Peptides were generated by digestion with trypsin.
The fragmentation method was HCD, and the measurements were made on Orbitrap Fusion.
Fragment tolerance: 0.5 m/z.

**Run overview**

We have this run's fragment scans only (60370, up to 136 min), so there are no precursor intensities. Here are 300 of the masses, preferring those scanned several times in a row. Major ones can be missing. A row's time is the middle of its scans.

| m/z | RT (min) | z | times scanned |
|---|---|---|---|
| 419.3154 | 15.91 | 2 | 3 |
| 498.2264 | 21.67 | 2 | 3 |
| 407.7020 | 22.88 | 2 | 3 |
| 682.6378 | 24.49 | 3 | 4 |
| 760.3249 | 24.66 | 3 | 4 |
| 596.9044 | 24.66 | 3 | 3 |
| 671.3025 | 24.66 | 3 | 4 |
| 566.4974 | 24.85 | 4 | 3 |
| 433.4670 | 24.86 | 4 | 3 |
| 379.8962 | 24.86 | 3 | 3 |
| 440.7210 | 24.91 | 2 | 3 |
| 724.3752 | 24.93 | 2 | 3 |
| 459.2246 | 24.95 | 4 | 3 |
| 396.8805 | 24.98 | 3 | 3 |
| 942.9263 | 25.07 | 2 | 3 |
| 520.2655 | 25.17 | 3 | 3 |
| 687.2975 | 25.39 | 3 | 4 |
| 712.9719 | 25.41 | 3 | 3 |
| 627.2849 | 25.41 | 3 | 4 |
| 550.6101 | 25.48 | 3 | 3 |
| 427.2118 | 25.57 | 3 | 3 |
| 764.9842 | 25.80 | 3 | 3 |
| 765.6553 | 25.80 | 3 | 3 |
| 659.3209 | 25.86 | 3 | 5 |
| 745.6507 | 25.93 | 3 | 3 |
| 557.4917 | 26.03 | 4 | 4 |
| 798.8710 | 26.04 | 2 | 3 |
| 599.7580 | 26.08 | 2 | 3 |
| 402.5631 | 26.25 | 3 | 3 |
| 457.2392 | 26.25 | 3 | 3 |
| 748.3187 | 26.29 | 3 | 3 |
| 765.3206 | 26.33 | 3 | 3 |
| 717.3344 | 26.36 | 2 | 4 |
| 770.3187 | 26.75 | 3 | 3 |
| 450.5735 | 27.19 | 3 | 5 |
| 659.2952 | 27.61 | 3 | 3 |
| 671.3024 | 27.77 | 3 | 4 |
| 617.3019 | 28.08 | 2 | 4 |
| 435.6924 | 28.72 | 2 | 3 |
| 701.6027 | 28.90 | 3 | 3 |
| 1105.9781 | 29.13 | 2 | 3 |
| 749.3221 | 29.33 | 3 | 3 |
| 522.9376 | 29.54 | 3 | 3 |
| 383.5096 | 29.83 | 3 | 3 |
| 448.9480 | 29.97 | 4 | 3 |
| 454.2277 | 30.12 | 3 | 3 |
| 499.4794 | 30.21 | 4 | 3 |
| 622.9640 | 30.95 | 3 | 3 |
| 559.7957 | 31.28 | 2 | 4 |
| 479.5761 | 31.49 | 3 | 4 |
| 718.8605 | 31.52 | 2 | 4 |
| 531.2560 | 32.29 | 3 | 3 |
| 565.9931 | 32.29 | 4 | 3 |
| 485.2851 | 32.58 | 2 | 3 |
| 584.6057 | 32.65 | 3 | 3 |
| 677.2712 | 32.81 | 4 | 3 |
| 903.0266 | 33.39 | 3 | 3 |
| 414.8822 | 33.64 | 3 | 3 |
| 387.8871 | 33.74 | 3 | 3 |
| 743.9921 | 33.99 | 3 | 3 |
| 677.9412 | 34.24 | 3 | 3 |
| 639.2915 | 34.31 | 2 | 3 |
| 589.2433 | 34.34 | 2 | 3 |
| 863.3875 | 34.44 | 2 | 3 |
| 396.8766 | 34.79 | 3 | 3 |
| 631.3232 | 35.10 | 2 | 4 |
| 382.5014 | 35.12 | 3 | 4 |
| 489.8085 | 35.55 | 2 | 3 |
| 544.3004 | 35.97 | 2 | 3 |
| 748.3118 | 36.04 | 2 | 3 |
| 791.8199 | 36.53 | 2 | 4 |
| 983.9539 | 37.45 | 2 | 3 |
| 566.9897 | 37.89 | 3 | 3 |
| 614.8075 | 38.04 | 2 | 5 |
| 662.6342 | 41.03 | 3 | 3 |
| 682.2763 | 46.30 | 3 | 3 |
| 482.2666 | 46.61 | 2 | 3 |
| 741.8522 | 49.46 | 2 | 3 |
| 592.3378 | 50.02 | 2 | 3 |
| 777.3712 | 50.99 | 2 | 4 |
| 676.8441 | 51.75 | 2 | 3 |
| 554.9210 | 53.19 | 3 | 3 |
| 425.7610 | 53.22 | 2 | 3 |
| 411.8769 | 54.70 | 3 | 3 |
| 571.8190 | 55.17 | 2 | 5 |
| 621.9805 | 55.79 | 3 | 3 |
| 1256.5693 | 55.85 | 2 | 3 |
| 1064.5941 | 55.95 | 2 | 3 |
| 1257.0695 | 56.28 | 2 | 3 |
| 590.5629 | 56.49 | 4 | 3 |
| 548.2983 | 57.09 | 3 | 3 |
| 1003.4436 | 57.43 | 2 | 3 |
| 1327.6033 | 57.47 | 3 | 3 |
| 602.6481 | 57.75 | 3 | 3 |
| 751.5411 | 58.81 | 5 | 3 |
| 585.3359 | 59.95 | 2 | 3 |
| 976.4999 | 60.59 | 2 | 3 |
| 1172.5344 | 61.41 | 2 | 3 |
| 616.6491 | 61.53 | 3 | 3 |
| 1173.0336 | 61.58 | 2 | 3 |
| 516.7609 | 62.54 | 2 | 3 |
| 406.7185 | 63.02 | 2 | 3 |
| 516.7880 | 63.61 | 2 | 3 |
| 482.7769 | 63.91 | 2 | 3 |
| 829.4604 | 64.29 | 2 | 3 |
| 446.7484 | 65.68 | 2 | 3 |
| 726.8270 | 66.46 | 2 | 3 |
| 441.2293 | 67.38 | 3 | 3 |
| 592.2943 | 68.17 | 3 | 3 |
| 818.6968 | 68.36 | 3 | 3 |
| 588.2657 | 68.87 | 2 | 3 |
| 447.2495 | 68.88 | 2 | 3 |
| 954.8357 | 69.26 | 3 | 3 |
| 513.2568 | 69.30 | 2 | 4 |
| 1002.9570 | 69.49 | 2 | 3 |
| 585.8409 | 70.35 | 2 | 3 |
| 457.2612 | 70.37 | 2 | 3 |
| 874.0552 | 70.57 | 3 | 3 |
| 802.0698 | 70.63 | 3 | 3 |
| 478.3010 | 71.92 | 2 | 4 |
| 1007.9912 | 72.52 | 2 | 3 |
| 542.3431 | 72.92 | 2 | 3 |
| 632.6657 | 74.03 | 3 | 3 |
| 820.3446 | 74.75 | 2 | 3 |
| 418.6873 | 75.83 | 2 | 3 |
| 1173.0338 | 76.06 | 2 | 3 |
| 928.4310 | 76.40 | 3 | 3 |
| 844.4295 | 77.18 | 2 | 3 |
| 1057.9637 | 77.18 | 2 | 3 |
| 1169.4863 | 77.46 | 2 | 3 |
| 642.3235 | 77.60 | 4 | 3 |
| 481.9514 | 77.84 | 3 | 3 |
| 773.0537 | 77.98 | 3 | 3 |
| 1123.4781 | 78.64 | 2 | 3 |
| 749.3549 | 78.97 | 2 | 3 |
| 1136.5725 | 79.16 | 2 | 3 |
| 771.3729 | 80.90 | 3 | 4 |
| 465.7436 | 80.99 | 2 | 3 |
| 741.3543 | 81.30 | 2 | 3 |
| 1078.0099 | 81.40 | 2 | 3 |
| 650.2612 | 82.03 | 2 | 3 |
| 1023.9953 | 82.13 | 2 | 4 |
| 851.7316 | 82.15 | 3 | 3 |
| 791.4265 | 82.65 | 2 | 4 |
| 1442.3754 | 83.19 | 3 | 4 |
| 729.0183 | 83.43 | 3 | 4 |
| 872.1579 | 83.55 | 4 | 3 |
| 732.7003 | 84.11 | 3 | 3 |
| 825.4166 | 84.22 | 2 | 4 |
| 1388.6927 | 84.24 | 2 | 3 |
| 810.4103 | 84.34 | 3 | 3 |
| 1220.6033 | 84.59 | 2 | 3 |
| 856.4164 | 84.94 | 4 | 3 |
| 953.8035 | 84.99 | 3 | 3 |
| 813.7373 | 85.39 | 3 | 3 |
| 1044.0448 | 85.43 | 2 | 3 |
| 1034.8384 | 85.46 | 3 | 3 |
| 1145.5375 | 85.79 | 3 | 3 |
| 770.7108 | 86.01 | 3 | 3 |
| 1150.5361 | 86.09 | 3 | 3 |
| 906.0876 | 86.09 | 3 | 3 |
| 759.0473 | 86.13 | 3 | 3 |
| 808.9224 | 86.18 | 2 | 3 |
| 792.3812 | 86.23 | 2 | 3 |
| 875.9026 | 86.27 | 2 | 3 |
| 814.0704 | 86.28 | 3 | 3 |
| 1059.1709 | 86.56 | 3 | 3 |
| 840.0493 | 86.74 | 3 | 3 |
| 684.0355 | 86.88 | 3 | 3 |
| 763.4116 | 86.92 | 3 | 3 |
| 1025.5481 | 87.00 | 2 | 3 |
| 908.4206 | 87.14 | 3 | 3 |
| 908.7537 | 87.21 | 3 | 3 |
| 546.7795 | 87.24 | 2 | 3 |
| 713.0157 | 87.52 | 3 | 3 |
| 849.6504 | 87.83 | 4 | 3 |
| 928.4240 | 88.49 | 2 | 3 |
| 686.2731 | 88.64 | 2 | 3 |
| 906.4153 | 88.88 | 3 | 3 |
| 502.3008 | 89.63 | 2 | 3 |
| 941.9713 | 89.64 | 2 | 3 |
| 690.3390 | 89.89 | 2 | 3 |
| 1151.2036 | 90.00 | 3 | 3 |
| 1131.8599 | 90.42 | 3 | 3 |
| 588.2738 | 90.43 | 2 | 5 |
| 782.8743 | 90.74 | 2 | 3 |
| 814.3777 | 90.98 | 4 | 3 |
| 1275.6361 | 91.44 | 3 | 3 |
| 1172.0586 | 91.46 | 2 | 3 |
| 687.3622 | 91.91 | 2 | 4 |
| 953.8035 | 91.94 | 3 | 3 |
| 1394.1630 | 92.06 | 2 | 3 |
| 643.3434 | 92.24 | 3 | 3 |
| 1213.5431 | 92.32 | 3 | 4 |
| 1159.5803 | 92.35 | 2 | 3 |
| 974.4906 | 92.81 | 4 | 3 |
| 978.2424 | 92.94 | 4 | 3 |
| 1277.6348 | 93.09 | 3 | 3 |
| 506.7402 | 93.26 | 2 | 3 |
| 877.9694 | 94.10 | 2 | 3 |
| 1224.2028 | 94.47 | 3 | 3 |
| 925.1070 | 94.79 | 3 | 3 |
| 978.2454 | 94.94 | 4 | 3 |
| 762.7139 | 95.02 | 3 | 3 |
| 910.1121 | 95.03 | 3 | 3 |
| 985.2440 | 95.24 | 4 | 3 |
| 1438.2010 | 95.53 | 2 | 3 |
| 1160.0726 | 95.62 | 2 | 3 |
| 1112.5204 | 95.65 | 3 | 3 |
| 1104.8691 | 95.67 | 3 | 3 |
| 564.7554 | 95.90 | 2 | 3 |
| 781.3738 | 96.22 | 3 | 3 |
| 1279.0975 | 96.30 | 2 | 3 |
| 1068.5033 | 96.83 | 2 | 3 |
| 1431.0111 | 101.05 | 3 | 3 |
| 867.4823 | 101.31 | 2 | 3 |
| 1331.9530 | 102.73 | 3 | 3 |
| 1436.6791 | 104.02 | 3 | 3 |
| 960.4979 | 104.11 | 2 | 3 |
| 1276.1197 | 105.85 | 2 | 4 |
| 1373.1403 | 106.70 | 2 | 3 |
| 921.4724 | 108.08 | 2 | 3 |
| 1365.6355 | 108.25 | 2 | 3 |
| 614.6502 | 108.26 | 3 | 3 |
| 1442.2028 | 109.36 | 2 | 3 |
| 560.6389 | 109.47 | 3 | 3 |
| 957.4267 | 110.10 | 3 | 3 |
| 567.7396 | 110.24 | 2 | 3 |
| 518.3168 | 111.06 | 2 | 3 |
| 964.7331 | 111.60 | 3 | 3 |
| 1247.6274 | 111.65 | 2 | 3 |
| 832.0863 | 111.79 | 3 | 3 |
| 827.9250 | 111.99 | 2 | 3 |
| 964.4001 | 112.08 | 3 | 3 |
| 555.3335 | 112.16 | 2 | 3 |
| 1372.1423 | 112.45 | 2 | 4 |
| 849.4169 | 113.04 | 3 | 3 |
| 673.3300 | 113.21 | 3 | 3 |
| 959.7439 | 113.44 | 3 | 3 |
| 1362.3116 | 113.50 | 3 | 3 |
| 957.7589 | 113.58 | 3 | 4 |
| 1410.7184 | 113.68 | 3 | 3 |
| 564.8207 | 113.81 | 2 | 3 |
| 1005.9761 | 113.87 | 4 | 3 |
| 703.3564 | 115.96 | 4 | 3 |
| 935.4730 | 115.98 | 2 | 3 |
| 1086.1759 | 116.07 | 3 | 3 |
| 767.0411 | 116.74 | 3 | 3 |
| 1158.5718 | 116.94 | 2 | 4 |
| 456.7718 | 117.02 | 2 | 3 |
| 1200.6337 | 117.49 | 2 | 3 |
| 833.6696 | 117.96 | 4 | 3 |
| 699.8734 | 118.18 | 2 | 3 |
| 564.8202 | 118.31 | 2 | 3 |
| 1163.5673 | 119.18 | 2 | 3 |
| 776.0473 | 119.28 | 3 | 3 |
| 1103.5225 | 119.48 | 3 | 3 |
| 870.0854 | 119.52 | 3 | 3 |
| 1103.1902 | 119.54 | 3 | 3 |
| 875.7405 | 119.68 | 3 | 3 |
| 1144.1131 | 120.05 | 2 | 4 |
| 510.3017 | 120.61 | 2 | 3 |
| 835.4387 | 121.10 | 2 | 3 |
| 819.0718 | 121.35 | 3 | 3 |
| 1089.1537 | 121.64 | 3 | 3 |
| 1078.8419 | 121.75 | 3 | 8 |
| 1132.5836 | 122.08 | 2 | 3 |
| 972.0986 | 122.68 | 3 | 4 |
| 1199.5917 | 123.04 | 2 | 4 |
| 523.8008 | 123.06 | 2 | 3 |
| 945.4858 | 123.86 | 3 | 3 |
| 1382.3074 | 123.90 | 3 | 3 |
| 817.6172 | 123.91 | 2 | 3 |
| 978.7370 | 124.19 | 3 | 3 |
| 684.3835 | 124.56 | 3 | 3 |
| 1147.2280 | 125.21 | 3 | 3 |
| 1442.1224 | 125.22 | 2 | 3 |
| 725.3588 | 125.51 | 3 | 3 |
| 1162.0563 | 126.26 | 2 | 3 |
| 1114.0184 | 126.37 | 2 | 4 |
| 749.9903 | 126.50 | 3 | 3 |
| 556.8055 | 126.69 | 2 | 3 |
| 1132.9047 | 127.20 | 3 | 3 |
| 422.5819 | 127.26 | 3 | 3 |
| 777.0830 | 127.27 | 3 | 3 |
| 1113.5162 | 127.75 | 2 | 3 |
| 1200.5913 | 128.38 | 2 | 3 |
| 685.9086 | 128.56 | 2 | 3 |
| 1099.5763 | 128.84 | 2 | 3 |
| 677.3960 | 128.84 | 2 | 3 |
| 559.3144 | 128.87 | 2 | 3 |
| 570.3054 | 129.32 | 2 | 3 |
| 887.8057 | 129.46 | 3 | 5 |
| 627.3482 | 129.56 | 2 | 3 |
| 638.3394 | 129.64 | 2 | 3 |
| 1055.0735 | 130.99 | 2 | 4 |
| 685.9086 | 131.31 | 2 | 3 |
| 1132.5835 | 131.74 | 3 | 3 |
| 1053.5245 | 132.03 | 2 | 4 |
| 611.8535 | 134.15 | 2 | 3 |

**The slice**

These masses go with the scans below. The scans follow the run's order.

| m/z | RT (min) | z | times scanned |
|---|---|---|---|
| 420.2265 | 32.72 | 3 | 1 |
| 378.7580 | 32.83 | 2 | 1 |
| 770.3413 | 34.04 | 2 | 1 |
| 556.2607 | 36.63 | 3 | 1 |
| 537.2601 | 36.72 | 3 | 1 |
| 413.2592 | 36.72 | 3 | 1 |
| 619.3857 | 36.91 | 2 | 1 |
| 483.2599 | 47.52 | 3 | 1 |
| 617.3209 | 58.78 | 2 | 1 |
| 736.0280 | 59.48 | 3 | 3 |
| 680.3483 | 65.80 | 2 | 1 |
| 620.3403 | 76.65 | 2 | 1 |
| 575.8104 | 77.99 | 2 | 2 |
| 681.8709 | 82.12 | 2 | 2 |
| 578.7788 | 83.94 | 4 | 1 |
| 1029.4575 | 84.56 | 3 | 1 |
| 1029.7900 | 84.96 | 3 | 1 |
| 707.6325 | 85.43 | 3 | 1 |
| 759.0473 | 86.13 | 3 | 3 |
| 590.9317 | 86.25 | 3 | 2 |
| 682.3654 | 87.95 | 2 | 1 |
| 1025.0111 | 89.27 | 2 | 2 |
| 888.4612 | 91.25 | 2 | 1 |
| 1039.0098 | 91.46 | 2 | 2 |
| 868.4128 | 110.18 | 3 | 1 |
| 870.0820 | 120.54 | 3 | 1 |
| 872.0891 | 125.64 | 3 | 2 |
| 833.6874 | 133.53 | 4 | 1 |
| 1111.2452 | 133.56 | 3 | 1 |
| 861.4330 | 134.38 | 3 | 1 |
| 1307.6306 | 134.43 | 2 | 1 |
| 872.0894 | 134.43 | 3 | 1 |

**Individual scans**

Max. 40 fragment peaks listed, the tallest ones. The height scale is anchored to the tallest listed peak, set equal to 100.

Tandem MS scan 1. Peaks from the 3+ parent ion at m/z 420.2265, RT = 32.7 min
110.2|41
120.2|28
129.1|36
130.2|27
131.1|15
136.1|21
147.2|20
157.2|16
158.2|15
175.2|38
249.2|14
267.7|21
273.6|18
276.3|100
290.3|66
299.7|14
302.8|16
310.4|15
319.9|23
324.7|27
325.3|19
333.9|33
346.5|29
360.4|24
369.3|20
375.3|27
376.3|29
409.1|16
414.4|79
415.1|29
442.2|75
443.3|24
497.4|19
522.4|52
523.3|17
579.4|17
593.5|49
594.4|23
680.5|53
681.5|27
What each peak is: 414.4 parent-H2O³⁺, 442.2 b(4), 290.3 b(5)²⁺, 680.5 y(6), 522.4 y(4), 593.5 y(5), 110.2 Imm-H, 175.2 y(1), 333.9 b(6)²⁺, 120.2 Imm-F, 681.5 y(6)+i, 375.3 y(3), 443.3 b(4)+i, 360.4 b(7)-H2O²⁺, 594.4 y(5)+i, 369.3 b(7)²⁺, 273.6 y(7)³⁺, 579.4 b(5), 523.3 y(4)+i, 409.1 y(7)²⁺, 157.2 y(1)-H2O
Ranked matches: {"N(deam)RGLHSAFTVR": 0.90}

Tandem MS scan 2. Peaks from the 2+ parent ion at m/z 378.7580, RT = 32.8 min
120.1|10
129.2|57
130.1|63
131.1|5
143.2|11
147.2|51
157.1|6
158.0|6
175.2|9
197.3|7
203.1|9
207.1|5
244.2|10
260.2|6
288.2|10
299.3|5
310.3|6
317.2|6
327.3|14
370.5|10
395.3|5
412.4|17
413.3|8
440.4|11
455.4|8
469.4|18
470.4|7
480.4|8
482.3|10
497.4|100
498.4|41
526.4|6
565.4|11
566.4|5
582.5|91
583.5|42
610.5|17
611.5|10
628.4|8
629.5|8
What each peak is: 497.4 b(5), 130.1 y(1)-NH3, 129.2 a(1), 147.2 y(1), 498.4 b(5)+i, 469.4 a(5), 610.5 b(6), 327.3 b(3), 440.4 b(4), 480.4 b(5)-NH3, 197.3 b(2)-NH3, 317.2 y(3), 260.2 y(2), 526.4 y(5)-NH3, 310.3 b(3)-NH3
Ranked matches: {"RGLLGIK": 0.95}

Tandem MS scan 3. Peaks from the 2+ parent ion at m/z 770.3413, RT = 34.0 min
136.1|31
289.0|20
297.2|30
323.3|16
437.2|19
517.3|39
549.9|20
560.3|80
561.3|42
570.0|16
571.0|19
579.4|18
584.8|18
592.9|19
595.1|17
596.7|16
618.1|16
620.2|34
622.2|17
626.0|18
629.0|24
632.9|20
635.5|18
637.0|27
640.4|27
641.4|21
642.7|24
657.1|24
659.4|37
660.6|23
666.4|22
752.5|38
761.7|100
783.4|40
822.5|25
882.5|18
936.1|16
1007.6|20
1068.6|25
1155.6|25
What each peak is: 761.7 parent-H2O²⁺, 783.4 y(7), 517.3 y(5), 620.2 y(6), 136.1 Imm-Y, 297.2 b(3)-NH3, 640.4 b(7)-H2O, 1155.6 y(11), 1068.6 y(10), 642.7 y(13)²⁺, 882.5 y(8)
Ranked matches: {"QQGASGEVYCPSGEK": 0.90}

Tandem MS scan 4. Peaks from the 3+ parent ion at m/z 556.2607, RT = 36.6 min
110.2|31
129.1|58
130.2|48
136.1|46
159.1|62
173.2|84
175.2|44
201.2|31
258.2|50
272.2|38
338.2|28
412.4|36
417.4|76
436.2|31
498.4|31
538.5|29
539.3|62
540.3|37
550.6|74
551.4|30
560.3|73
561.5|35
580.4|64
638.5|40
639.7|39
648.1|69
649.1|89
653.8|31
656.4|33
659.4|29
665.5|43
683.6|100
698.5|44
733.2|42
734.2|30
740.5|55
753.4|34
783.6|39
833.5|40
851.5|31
What each peak is: 649.1 y(11)²⁺, 550.6 parent-H2O³⁺, 580.4 y(10)²⁺, 539.3 y(5), 159.1 b(2), 136.1 Imm-Y, 698.5 y(12)²⁺, 175.2 y(1), 638.5 y(6), 783.6 y(14)²⁺, 272.2 b(3), 753.4 y(7), 436.2 y(4), 110.2 Imm-H, 338.2 b(9)-H2O³⁺ or b(9)-NH3³⁺
Ranked matches: {"TGIVHYDKDVCTGCR": 0.90}

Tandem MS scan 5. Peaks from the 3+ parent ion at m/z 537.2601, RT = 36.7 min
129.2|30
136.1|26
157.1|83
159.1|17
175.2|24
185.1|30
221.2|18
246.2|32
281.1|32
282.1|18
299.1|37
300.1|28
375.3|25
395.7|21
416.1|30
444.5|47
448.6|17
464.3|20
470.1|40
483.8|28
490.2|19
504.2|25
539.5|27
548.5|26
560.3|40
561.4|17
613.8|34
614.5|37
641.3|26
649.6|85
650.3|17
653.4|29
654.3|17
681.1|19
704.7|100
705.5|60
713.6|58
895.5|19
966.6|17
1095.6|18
What each peak is: 649.6 y(11)²⁺, 157.1 a(2) or y(1)-H2O, 713.6 y(12)²⁺, 613.8 y(10)²⁺, 246.2 y(2), 185.1 b(2), 653.4 y(5), 483.8 y(8)²⁺, 539.5 y(9)-H2O²⁺, 136.1 Imm-Y, 548.5 y(9)²⁺, 375.3 y(3), 175.2 y(1), 490.2 y(4), 895.5 y(7), 1095.6 y(9), 966.6 y(8), 448.6 y(7)²⁺
Ranked matches: {"ALQAMEANKYDEAR": 0.99}

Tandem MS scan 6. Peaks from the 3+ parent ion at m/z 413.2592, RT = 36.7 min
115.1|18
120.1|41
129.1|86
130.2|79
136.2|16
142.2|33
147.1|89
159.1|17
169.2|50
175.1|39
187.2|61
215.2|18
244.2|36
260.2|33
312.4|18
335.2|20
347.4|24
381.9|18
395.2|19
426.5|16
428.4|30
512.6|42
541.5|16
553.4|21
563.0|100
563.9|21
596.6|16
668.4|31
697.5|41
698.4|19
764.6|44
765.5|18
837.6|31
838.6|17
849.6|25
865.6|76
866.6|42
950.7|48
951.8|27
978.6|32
What each peak is: 563.0 y(11)²⁺, 147.1 y(1), 129.1 y(1)-H2O, 865.6 y(8), 187.2 a(2), 512.6 y(10)²⁺, 866.6 y(8)+i, 697.5 b(7), 244.2 a(3), 260.2 y(2), 978.6 b(10), 428.4 y(4), 698.4 b(7)+i, 215.2 b(2), 541.5 y(5)
Ranked matches: {"ITGTARPLPAIK": 0.99}

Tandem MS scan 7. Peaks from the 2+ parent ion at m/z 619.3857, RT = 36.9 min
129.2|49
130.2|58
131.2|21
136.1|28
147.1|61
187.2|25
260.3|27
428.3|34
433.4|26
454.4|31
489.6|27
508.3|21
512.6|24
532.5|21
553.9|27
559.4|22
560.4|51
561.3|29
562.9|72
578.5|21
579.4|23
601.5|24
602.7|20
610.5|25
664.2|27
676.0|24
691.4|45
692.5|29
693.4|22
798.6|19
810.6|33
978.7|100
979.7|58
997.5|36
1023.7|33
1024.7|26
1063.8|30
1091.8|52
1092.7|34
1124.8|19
Same neutral mass as scan 6, in a different charge state and at about the same time. Recurring here: that scan's b(10), y(1), y(2), y(4), y(10)²⁺ and y(11)²⁺.
What each peak is: 978.7 b(10), 562.9 y(11)²⁺, 147.1 y(1), 979.7 b(10)+i, 130.2 y(1)-NH3, 1091.8 b(11), 129.2 y(1)-H2O, 1092.7 b(11)+i, 428.3 y(4), 810.6 b(8), 1023.7 y(10), 454.4 b(9)²⁺, 553.9 y(11)-H2O²⁺, 260.3 y(2), 1024.7 y(10)+i, 433.4 y(8)²⁺, 187.2 a(2), 610.5 parent-H2O²⁺, 512.6 y(10)²⁺, 1124.8 y(11)
Ranked matches: {"ITGTARPLPAIK": 0.99}

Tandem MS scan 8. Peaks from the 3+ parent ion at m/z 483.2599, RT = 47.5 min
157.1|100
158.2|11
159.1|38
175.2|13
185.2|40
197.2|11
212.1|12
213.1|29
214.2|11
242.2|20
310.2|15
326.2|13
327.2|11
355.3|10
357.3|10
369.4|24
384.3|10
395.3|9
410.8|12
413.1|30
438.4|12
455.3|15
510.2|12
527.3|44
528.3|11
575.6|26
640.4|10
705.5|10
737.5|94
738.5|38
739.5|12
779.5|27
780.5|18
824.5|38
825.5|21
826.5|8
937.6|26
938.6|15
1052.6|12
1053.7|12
What each peak is: 157.1 y(1)-H2O or a(2), 737.5 y(6), 527.3 y(4), 185.2 b(2), 824.5 y(7), 738.5 y(6)+i, 413.1 y(7)²⁺ or y(3), 937.6 y(8), 575.6 y(10)²⁺, 369.4 y(6)²⁺, 825.5 y(7)+i, 938.6 y(8)+i, 175.2 y(1), 1052.6 y(9), 528.3 y(4)+i, 640.4 y(5), 384.3 y(10)³⁺, 395.3 y(3)-H2O
Ranked matches: {"AINPDLSPINTHR": 0.99}

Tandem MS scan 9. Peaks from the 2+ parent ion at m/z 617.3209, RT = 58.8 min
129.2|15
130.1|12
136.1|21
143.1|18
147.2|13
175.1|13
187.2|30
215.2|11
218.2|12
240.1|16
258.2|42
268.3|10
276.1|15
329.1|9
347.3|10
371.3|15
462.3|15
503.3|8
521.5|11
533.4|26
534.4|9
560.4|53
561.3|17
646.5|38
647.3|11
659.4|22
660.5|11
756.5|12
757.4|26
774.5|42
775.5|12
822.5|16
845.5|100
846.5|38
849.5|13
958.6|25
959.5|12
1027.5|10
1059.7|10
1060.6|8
What each peak is: 845.5 y(8), 560.4 a(6), 258.2 b(3)-H2O, 774.5 y(7), 846.5 y(8)+i, 646.5 y(6), 533.4 y(5), 757.4 y(7)-NH3, 958.6 y(9), 276.1 b(3), 462.3 y(4), 129.2 y(1)-H2O, 371.3 b(4)-H2O, 175.1 b(2), 147.2 y(1) or a(2), 775.5 y(7)+i, 959.5 y(9)+i, 756.5 y(7)-H2O, 218.2 y(2), 521.5 y(10)-H2O²⁺, 647.3 y(6)+i, 347.3 y(3), 1059.7 y(10), 534.4 y(5)+i, 1060.6 y(10)+i
Ranked matches: {"SSTLAQLADEAK": 0.99}

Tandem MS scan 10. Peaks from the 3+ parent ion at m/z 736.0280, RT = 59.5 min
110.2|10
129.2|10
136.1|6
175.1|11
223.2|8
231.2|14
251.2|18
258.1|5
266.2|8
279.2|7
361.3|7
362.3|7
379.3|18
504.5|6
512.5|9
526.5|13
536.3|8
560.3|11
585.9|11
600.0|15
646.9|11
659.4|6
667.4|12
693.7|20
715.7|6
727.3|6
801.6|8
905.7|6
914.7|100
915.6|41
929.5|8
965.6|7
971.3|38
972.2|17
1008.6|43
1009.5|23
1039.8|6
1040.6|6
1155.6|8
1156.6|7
What each peak is: 914.7 y(15)²⁺, 1008.6 y(8), 971.3 y(16)²⁺, 1009.5 y(8)+i, 693.7 y(17)³⁺, 379.3 b(3), 600.0 b(10)²⁺, 526.5 b(9)²⁺, 667.4 y(5), 175.1 y(1), 646.9 y(10)²⁺, 110.2 Imm-H, 1155.6 y(9), 801.6 y(13)²⁺, 266.2 b(2), 361.3 b(3)-H2O, 1156.6 y(9)+i, 905.7 y(15)-H2O²⁺, 659.4 b(6)-NH3, 1039.8 y(17)²⁺, 715.7 y(11)²⁺, 136.1 Imm-Y
Ranked matches: {"KHLPEATHHFPEDYITDR": 0.99}

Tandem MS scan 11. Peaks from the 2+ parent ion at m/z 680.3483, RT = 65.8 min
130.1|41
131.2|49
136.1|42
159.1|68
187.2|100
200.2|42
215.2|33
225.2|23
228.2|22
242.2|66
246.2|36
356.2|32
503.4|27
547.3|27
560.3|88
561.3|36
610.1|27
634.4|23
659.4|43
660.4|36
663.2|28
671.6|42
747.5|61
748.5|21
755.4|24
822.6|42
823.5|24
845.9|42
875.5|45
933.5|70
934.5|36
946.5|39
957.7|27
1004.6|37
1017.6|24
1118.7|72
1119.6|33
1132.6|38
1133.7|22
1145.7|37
What each peak is: 1118.7 y(10), 933.5 y(8), 159.1 Imm-W, 242.2 b(2), 747.5 y(7), 671.6 parent-H2O²⁺, 1004.6 y(9), 660.4 y(6), 934.5 y(8)+i, 1119.6 y(10)+i, 356.2 b(3), 547.3 y(5), 225.2 b(2)-NH3, 748.5 y(7)+i
Ranked matches: {"LQNAWSLAEAEK": 0.99}

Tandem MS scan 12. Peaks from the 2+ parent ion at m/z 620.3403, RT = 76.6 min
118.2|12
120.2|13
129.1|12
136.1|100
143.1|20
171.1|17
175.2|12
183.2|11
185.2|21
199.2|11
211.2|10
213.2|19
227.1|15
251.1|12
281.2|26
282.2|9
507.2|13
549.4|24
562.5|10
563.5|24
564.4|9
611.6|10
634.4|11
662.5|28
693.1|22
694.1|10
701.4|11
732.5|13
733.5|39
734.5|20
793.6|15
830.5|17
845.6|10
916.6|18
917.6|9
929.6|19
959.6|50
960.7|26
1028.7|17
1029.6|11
What each peak is: 136.1 Imm-Y, 959.6 b(10), 733.5 b(8), 662.5 b(7), 960.7 b(10)+i, 281.2 y(2) or b(4)-H2O, 549.4 b(6), 734.5 b(8)+i, 143.1 a(2), 830.5 b(9), 171.1 b(2), 507.2 y(4), 118.2 y(1), 634.4 a(7), 611.6 parent-H2O²⁺
Ranked matches: {"AVAGLHIAPEYV": 0.99}

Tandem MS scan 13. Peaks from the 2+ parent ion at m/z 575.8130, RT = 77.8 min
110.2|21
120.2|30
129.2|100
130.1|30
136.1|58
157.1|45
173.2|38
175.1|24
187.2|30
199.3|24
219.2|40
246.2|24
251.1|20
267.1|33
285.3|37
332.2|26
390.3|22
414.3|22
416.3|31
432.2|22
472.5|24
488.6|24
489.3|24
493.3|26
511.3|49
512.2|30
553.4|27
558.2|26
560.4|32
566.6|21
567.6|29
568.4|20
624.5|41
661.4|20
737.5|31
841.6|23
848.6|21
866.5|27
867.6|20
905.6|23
What each peak is: 129.2 a(2), 511.3 y(5), 157.1 b(2), 624.5 y(6), 285.3 b(3), 267.1 b(3)-H2O, 737.5 y(7), 866.5 y(8), 246.2 y(2), 905.6 b(9), 414.3 b(4), 848.6 y(8)-H2O, 110.2 Imm-H
Ranked matches: {"GVQELLGHANL": 0.99}

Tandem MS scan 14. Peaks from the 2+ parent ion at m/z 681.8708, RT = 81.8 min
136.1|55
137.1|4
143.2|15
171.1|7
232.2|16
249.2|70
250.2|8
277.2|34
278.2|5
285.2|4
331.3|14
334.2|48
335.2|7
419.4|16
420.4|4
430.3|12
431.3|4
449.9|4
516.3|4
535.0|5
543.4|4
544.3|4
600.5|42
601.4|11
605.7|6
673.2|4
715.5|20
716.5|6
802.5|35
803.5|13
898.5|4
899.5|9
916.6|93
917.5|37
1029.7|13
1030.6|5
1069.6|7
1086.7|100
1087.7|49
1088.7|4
What each peak is: 1086.7 y(11), 916.6 y(9), 249.2 a(2), 1087.7 y(11)+i, 334.2 b(3), 600.5 y(6), 917.5 y(9)+i, 802.5 y(8), 277.2 b(2), 715.5 y(7), 232.2 y(2), 419.4 a(4), 331.3 y(3), 803.5 y(8)+i, 1029.7 y(10), 430.3 y(4), 601.4 y(6)+i, 899.5 y(9)-NH3, 1069.6 y(11)-NH3, 716.5 y(7)+i, 1030.6 y(10)+i, 535.0 y(11)-H2O²⁺, 449.9 y(9)-H2O²⁺, 898.5 y(9)-H2O, 431.3 y(4)+i
Ranked matches: {"YLGINSDGLVVGR": 0.99}

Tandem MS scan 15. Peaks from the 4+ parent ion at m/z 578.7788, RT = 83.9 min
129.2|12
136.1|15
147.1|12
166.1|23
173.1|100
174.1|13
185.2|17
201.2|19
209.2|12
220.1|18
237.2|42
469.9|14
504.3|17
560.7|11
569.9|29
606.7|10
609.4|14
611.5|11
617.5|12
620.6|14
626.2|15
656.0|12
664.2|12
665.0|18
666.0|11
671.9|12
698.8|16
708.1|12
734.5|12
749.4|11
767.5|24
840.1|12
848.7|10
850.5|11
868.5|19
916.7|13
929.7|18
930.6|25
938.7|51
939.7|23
What each peak is: -
Ranked matches: unidentified

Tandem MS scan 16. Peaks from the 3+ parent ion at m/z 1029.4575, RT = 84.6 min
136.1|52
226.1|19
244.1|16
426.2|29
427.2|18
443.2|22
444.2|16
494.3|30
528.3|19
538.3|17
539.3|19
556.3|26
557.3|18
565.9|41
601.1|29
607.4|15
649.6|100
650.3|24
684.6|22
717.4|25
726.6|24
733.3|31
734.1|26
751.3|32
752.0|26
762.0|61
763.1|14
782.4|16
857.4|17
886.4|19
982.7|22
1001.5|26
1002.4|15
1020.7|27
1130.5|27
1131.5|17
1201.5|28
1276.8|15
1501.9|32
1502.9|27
What each peak is: 649.6 y(11)²⁺, 762.0 y(14)²⁺, 136.1 Imm-Y, 565.9 b(10)²⁺, 733.3 y(13)²⁺, 494.3 y(4), 601.1 y(10)²⁺ or b(11)²⁺, 1201.5 b(11), 1130.5 b(10), 1001.5 b(9), 726.6 b(13)²⁺, 886.4 b(8), 1131.5 b(10)+i, 857.4 y(7), 607.4 y(5), 1002.4 b(9)+i
Ranked matches: {"NSMHVDMADEAYSIGPAPSQQSYLSMEK": 0.90}

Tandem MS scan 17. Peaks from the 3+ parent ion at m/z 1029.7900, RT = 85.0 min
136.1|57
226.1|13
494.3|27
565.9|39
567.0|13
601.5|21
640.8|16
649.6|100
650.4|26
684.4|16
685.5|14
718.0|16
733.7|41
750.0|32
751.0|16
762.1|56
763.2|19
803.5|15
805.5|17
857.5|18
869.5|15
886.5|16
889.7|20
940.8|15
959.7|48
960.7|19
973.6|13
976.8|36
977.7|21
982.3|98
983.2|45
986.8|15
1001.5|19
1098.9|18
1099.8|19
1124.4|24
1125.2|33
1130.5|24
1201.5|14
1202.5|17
What each peak is: 649.6 y(11)²⁺, 136.1 Imm-Y, 762.1 y(14)²⁺, 733.7 y(13)²⁺, 565.9 b(10)²⁺, 494.3 y(4), 1130.5 b(10), 601.5 b(11)²⁺, 1001.5 b(9), 857.5 y(7), 1202.5 y(22)²⁺, 886.5 b(8), 684.4 b(6), 869.5 b(8)-NH3, 1201.5 b(11)
Ranked matches: {"NSMHVDMADEAYSIGPAPSQQSYLSMEK picked at isotope +1": 0.90}

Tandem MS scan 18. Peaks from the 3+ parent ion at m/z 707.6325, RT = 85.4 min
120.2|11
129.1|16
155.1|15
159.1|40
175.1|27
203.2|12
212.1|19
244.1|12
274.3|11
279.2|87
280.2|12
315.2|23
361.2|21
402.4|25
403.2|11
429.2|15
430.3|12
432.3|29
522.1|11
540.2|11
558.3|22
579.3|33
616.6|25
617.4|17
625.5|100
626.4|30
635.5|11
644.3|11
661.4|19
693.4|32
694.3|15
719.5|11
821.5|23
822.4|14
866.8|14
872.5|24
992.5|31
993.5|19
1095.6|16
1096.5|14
What each peak is: 625.5 y(11)²⁺, 159.1 Imm-W, 579.3 y(4), 693.4 y(5), 992.5 y(8), 432.3 y(3), 175.1 y(1), 872.5 b(8), 821.5 y(6), 558.3 b(5), 361.2 y(2), 993.5 y(8)+i, 661.4 b(6), 1095.6 y(9), 129.1 b(2), 694.3 y(5)+i, 1096.5 y(9)+i, 822.4 y(6)+i, 244.1 b(3), 120.2 Imm-F, 644.3 b(6)-NH3
Ranked matches: {"AGDWQCPNPGCGNQNFAWR": 0.90}

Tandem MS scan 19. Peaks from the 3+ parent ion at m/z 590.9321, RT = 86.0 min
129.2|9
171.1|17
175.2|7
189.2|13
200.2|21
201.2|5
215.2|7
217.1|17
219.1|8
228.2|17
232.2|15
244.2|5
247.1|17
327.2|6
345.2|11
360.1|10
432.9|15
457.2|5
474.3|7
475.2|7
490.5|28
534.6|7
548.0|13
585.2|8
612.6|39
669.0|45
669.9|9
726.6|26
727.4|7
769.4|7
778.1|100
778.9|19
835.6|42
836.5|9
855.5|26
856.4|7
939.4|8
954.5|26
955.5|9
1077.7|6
What each peak is: 778.1 y(13)²⁺, 669.0 y(11)²⁺, 835.6 y(14)²⁺, 612.6 y(10)²⁺, 490.5 y(8)²⁺, 726.6 y(12)²⁺, 217.1 b(2), 432.9 y(7)²⁺, 548.0 y(9)²⁺, 189.2 a(2), 585.2 parent-H2O³⁺, 175.2 y(1), 327.2 y(8)³⁺, 1077.7 y(9)-NH3
Ranked matches: {"TDCDIEDDRLAAMFR": 0.90}

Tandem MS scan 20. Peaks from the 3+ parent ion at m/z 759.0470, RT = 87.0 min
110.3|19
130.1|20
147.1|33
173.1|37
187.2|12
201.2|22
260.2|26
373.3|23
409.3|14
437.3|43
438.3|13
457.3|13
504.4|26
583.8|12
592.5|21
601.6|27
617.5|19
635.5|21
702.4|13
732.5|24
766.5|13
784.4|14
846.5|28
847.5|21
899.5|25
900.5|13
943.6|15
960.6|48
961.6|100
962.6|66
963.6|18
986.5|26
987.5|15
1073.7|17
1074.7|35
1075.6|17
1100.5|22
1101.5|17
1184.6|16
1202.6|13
What each peak is: 960.6 b(8), 147.1 y(1), 373.3 b(6)²⁺, 130.1 b(1), 617.5 b(5), 1073.7 b(9) or y(18)²⁺, 943.6 b(8)-NH3, 1202.6 y(10)
Ranked matches: {"(fo)-TETQEKNTLPTKETIEQEK": 0.30}

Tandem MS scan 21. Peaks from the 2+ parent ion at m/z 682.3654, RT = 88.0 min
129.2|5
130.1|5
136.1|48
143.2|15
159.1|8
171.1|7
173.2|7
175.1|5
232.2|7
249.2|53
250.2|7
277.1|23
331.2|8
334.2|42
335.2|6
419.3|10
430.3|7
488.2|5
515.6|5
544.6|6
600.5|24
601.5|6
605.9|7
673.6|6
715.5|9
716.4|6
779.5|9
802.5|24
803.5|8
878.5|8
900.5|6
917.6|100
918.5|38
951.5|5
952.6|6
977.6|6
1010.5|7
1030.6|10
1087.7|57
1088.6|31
Against scan 14, the neutral mass is about 0.99 Da heavier. The peaks in common include that scan's b(2), b(3), y(2), y(3), y(4), y(6), y(7) and y(8).
What each peak is: 917.6 y(9), 1087.7 y(11), 249.2 a(2), 334.2 b(3), 918.5 y(9)+i, 1088.6 y(11)+i, 802.5 y(8), 600.5 y(6), 277.1 b(2), 1030.6 y(10), 419.3 a(4), 715.5 y(7), 331.2 y(3), 803.5 y(8)+i, 232.2 y(2), 430.3 y(4), 601.5 y(6)+i, 900.5 y(9)-NH3, 673.6 parent-H2O²⁺, 175.1 y(1)
Ranked matches: {"YLGIN(deam)SDGLVVGR": 0.90}

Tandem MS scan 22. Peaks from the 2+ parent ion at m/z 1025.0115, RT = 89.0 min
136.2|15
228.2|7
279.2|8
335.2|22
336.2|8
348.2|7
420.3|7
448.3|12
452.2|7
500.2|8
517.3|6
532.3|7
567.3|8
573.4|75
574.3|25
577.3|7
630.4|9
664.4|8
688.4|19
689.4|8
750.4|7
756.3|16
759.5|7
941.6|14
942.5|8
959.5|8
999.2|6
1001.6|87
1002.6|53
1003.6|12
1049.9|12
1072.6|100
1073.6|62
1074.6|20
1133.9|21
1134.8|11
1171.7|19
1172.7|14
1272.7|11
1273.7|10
What each peak is: 1072.6 y(10), 1001.6 y(9), 573.4 y(5), 1073.6 y(10)+i, 1002.6 y(9)+i, 574.3 y(5)+i, 335.2 b(3), 1171.7 y(11), 688.4 y(6), 136.2 Imm-Y, 1172.7 y(11)+i, 448.3 b(4), 1272.7 y(12), 1273.7 y(12)+i, 959.5 b(9)-H2O, 664.4 b(6), 689.4 y(6)+i, 420.3 a(4), 759.5 b(7)-H2O, 577.3 b(5)
Ranked matches: {"GYNIESLTVAPTDDPTLSR": 0.99}

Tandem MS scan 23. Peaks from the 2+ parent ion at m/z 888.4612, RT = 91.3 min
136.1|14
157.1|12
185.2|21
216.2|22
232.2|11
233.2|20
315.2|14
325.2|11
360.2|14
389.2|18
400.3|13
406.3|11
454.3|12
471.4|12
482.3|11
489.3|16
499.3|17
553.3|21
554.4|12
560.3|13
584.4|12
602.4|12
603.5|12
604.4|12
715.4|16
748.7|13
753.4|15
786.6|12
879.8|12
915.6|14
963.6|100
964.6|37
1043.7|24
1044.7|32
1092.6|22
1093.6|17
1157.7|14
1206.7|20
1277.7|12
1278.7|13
What each peak is: 963.6 y(9), 964.6 y(9)+i, 1092.6 y(10), 185.2 b(2), 553.3 y(5) or b(6)-NH3, 1206.7 y(11), 389.2 y(4)-NH3, 1093.6 y(10)+i, 499.3 b(5), 753.4 y(7), 400.3 b(4), 879.8 parent-H2O²⁺, 1277.7 y(12), 157.1 y(1)-H2O or a(2), 471.4 a(5), 232.2 y(2), 482.3 b(5)-NH3, 406.3 y(4)
Ranked matches: {"ALSQVANEPITVFCAGR": 0.90}

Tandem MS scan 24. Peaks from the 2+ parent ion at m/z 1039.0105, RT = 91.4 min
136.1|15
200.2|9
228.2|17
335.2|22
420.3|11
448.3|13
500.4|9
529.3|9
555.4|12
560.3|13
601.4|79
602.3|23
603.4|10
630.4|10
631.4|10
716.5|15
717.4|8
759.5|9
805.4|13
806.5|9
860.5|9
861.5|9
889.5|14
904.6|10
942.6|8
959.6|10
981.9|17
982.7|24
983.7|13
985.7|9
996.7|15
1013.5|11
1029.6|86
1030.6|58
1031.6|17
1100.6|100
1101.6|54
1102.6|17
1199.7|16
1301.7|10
What each peak is: 1100.6 y(10), 1029.6 y(9), 601.4 y(5), 1030.6 y(9)+i, 1101.6 y(10)+i, 602.3 y(5)+i, 335.2 b(3), 1199.7 y(11), 716.5 y(6), 136.1 Imm-Y, 448.3 b(4), 560.3 b(5)-NH3, 420.3 a(4), 959.6 b(9)-H2O, 759.5 b(7)-H2O, 861.5 b(8)-NH3, 860.5 b(8)-H2O, 717.4 y(6)+i
Ranked matches: {"GYNIESLTVAPTDDPTLS(fo)R": 0.25, "GYNIESLTVAPTDDPT(fo)LSR": 0.10}

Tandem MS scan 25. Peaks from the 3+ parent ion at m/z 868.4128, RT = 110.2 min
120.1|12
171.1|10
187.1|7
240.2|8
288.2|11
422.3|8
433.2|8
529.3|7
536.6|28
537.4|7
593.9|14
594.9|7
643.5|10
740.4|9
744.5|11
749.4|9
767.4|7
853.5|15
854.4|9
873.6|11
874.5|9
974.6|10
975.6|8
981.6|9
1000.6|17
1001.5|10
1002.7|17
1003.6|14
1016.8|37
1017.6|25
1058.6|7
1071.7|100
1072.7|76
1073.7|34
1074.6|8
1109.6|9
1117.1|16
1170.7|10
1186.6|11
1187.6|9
What each peak is: 1071.7 y(9), 1072.7 y(9)+i, 536.6 y(9)²⁺, 1000.6 b(8), 853.5 b(7), 593.9 b(10)²⁺, 120.1 Imm-F, 288.2 y(2), 873.6 y(7), 1186.6 b(10), 744.5 y(6), 1170.7 y(10), 1001.5 b(8)+i, 643.5 b(11)²⁺, 974.6 y(8), 854.4 b(7)+i, 1187.6 b(10)+i, 740.4 b(6), 529.3 b(9)²⁺
Ranked matches: {"LHNMEDLFGEVM(ox)VPTEEVVEIR picked at isotope +1": 0.40, "LHN(deam)MEDLFGEVM(ox)VPTEEVVEIR": 0.10}

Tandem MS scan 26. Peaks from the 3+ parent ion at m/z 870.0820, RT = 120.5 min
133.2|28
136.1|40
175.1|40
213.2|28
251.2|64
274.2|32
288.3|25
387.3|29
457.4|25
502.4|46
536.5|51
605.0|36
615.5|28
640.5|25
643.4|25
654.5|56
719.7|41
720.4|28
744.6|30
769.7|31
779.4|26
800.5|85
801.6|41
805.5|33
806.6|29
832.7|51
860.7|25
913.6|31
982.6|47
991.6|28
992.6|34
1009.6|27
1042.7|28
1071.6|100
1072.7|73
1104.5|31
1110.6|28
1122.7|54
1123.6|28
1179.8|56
What each peak is: 1071.6 y(9), 1072.7 y(9)+i, 251.2 b(2), 1179.8 y(20)²⁺, 654.5 b(11)²⁺, 1122.7 y(19)²⁺, 536.5 y(9)²⁺, 832.7 y(21)³⁺, 719.7 b(12)²⁺, 175.1 y(1), 605.0 b(10)²⁺, 992.6 y(17)²⁺, 769.7 b(13)²⁺, 744.6 y(6), 615.5 y(5), 288.3 y(2)
Ranked matches: {"LHNMEDLFGEVMVPTEEVVEIR, carrying a sodium ion in place of a proton (+21.982 Da) at an undetermined site": 0.90}

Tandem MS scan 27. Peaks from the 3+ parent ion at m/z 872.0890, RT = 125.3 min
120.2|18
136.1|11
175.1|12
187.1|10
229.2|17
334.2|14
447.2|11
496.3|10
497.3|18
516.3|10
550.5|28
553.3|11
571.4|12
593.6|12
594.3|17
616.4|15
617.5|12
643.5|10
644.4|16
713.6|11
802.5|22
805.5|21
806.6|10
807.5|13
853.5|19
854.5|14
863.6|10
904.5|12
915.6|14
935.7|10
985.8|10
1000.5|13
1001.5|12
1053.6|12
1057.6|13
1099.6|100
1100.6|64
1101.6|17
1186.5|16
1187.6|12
What each peak is: 1099.6 y(9), 1100.6 y(9)+i, 550.5 y(9)²⁺, 853.5 b(7), 120.2 Imm-F, 1186.5 b(10), 1000.5 b(8) or b(17)²⁺, 1057.6 b(9), 1187.6 b(10)+i, 175.1 y(1), 643.5 b(11)²⁺, 516.3 y(4), 496.3 b(4)
Ranked matches: {"LHNMEDLFGEVMVPT(fo)EEVVEIR": 0.80}

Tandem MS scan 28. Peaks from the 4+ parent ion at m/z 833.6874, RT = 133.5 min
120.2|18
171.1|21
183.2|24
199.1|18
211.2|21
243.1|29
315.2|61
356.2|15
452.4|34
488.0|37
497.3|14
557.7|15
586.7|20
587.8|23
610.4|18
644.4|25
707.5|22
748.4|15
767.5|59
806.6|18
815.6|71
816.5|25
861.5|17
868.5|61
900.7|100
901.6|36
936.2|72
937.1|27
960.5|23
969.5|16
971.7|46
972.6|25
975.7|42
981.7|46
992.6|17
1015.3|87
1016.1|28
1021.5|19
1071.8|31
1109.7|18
What each peak is: 900.7 y(16)²⁺ or b(20)²⁺, 1015.3 y(19)²⁺, 936.2 y(17)²⁺, 815.6 y(14)²⁺, 315.2 y(3), 971.7 y(18)²⁺, 1071.8 y(20)²⁺, 587.8 y(10)²⁺, 171.1 a(2), 120.2 Imm-F, 199.1 b(2), 992.6 b(22)-H2O²⁺
Ranked matches: {"VVPLPGPCAAITALSAAGLPSDRFCYEGFLPAK": 0.90}

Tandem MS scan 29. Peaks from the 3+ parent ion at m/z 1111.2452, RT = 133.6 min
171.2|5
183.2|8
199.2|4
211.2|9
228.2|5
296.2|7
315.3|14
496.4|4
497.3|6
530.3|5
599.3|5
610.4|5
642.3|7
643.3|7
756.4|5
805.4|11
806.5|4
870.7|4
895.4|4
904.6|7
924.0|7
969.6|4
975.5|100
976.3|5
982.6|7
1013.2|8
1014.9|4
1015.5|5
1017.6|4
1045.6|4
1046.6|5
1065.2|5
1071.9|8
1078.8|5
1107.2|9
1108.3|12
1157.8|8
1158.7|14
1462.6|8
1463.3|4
The same neutral mass as scan 28, in a different charge state and at about the same time. The peaks in common include scan 28's b(2), y(3), y(19)²⁺ and y(20)²⁺.
What each peak is: 975.5 y(29)³⁺, 315.3 y(3), 1107.2 y(21)²⁺, 1462.6 y(29)²⁺, 1071.9 y(20)²⁺, 1157.8 y(22)²⁺, 296.2 b(3), 924.0 y(27)³⁺, 171.2 a(2), 1014.9 y(19)²⁺, 199.2 b(2)
Ranked matches: {"VVPLPGPCAAITALSAAGLPSDRFCYEGFLPAK": 0.90}

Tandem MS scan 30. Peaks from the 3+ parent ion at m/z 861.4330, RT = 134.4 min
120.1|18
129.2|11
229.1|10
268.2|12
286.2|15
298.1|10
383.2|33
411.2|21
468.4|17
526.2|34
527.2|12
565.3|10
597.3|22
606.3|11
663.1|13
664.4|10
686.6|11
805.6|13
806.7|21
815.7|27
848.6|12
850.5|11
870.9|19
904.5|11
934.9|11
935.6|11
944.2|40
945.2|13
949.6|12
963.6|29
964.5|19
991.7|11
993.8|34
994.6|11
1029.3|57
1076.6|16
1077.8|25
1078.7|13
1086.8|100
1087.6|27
What each peak is: 1086.8 y(19)²⁺, 1029.3 y(18)²⁺, 944.2 y(16)²⁺, 526.2 b(5), 993.8 y(17)²⁺, 383.2 a(4), 963.6 y(8), 815.7 y(14)²⁺, 1077.8 y(19)-H2O²⁺, 597.3 b(6), 411.2 b(4), 964.5 y(8)+i, 120.1 Imm-F, 1076.6 y(9), 527.2 b(5)+i, 848.6 y(7), 606.3 y(5), 129.2 y(1)-H2O, 686.6 y(18)³⁺, 298.1 b(3), 565.3 b(11)-H2O²⁺
Ranked matches: {"[-17.0265]-QDAIDAVEQHGIVFIDEIDKICK": 0.90}

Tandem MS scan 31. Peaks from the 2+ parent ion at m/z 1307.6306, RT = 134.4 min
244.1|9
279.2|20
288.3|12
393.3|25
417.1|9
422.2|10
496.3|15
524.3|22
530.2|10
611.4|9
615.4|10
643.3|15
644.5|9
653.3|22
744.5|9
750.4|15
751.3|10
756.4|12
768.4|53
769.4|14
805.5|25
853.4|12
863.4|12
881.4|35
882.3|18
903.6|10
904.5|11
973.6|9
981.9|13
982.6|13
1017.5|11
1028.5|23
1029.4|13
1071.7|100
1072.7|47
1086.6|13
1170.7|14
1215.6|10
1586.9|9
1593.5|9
Against scan 26, this peptide measures about 6.02 Da heavier. Shared peaks include that scan's y(2), y(5), y(6) and y(9).
What each peak is: 1071.7 y(9), 768.4 b(6), 1072.7 y(9)+i, 881.4 b(7), 393.3 b(3), 1028.5 b(8), 653.3 b(5), 524.3 b(4), 279.2 b(2), 882.3 b(7)+i, 750.4 b(6)-H2O, 496.3 a(4), 1170.7 y(10), 769.4 b(6)+i, 1029.4 b(8)+i, 756.4 y(13)-H2O²⁺, 853.4 a(7), 863.4 b(7)-H2O, 288.3 y(2), 615.4 y(5), 1586.9 y(14), 744.5 y(6)
Ranked matches: {"(fo)-LHNMEDLFGEVMVPTEEVVEIR": 0.90}

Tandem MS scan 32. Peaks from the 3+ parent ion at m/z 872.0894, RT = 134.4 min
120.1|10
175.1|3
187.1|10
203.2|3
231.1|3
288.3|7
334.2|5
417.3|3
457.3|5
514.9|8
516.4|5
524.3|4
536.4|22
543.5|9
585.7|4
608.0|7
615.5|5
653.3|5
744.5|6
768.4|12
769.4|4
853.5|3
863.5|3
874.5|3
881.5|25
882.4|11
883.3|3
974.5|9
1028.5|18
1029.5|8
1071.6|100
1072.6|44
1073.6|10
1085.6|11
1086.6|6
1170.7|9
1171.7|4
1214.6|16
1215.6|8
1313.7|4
Same neutral mass as scan 31, in a different charge state and at about the same time. Recurring here: scan 31's b(6), b(7), b(8), y(2), y(5), y(6), y(9) and y(10).
What each peak is: 1071.6 y(9), 1072.6 y(9)+i, 881.5 b(7), 536.4 y(9)²⁺, 1028.5 b(8), 1214.6 b(10), 768.4 b(6), 882.4 b(7)+i, 1085.6 b(9), 120.1 Imm-F, 1170.7 y(10), 543.5 b(9)²⁺, 974.5 y(8), 1215.6 b(10)+i, 1029.5 b(8)+i, 514.9 b(8)²⁺, 288.3 y(2), 608.0 b(10)²⁺, 1086.6 b(9)+i, 744.5 y(6), 516.4 y(4), 615.5 y(5), 653.3 b(5), 1313.7 b(11), 769.4 b(6)+i, 524.3 b(4), 1171.7 y(10)+i, 853.5 a(7), 175.1 y(1), 417.3 y(3)
Ranked matches: {"(fo)-LHNMEDLFGEVMVPTEEVVEIR": 0.85}

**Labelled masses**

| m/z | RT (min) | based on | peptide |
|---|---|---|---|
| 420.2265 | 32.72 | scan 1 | N(deam)RGLHSAFTVR |
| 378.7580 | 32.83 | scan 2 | RGLLGIK |
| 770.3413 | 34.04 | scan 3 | QQGASGEVYCPSGEK |
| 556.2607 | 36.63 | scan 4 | TGIVHYDKDVCTGCR |
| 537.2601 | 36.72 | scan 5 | ALQAMEANKYDEAR |
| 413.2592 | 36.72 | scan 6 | ITGTARPLPAIK |
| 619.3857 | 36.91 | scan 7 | ITGTARPLPAIK |
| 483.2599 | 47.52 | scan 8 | AINPDLSPINTHR |
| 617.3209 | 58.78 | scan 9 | SSTLAQLADEAK |
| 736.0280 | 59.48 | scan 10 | KHLPEATHHFPEDYITDR |
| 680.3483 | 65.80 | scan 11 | LQNAWSLAEAEK |
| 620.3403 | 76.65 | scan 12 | AVAGLHIAPEYV |
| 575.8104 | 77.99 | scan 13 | GVQELLGHANL |
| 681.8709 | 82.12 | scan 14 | YLGINSDGLVVGR |
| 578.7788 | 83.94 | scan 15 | unlabelled |
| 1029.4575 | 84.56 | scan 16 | NSMHVDMADEAYSIGPAPSQQSYLSMEK |
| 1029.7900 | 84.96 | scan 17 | NSMHVDMADEAYSIGPAPSQQSYLSMEK picked at isotope +1 |
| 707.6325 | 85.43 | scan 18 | AGDWQCPNPGCGNQNFAWR |
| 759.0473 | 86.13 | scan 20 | (fo)-TETQEKNTLPTKETIEQEK (only a guess) |
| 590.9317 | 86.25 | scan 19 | TDCDIEDDRLAAMFR |
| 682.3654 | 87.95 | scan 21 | YLGIN(deam)SDGLVVGR |
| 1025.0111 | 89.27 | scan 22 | GYNIESLTVAPTDDPTLSR |
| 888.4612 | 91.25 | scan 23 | ALSQVANEPITVFCAGR |
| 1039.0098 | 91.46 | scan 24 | GYNIESLTVAPTDDPTLS(fo)R (only a guess) |
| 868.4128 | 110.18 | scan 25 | LHNMEDLFGEVM(ox)VPTEEVVEIR picked at isotope +1 (only a guess) |
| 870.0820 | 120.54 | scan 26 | LHNMEDLFGEVMVPTEEVVEIR with a sodium ion in place of a proton (+21.982 Da); the site is not settled |
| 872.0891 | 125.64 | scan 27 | LHNMEDLFGEVMVPT(fo)EEVVEIR (uncertain) |
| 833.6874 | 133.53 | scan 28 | VVPLPGPCAAITALSAAGLPSDRFCYEGFLPAK |
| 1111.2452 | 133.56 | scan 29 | VVPLPGPCAAITALSAAGLPSDRFCYEGFLPAK |
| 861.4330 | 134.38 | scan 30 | [-17.0265]-QDAIDAVEQHGIVFIDEIDKICK |
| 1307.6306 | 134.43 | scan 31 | (fo)-LHNMEDLFGEVMVPTEEVVEIR |
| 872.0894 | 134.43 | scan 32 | (fo)-LHNMEDLFGEVMVPTEEVVEIR |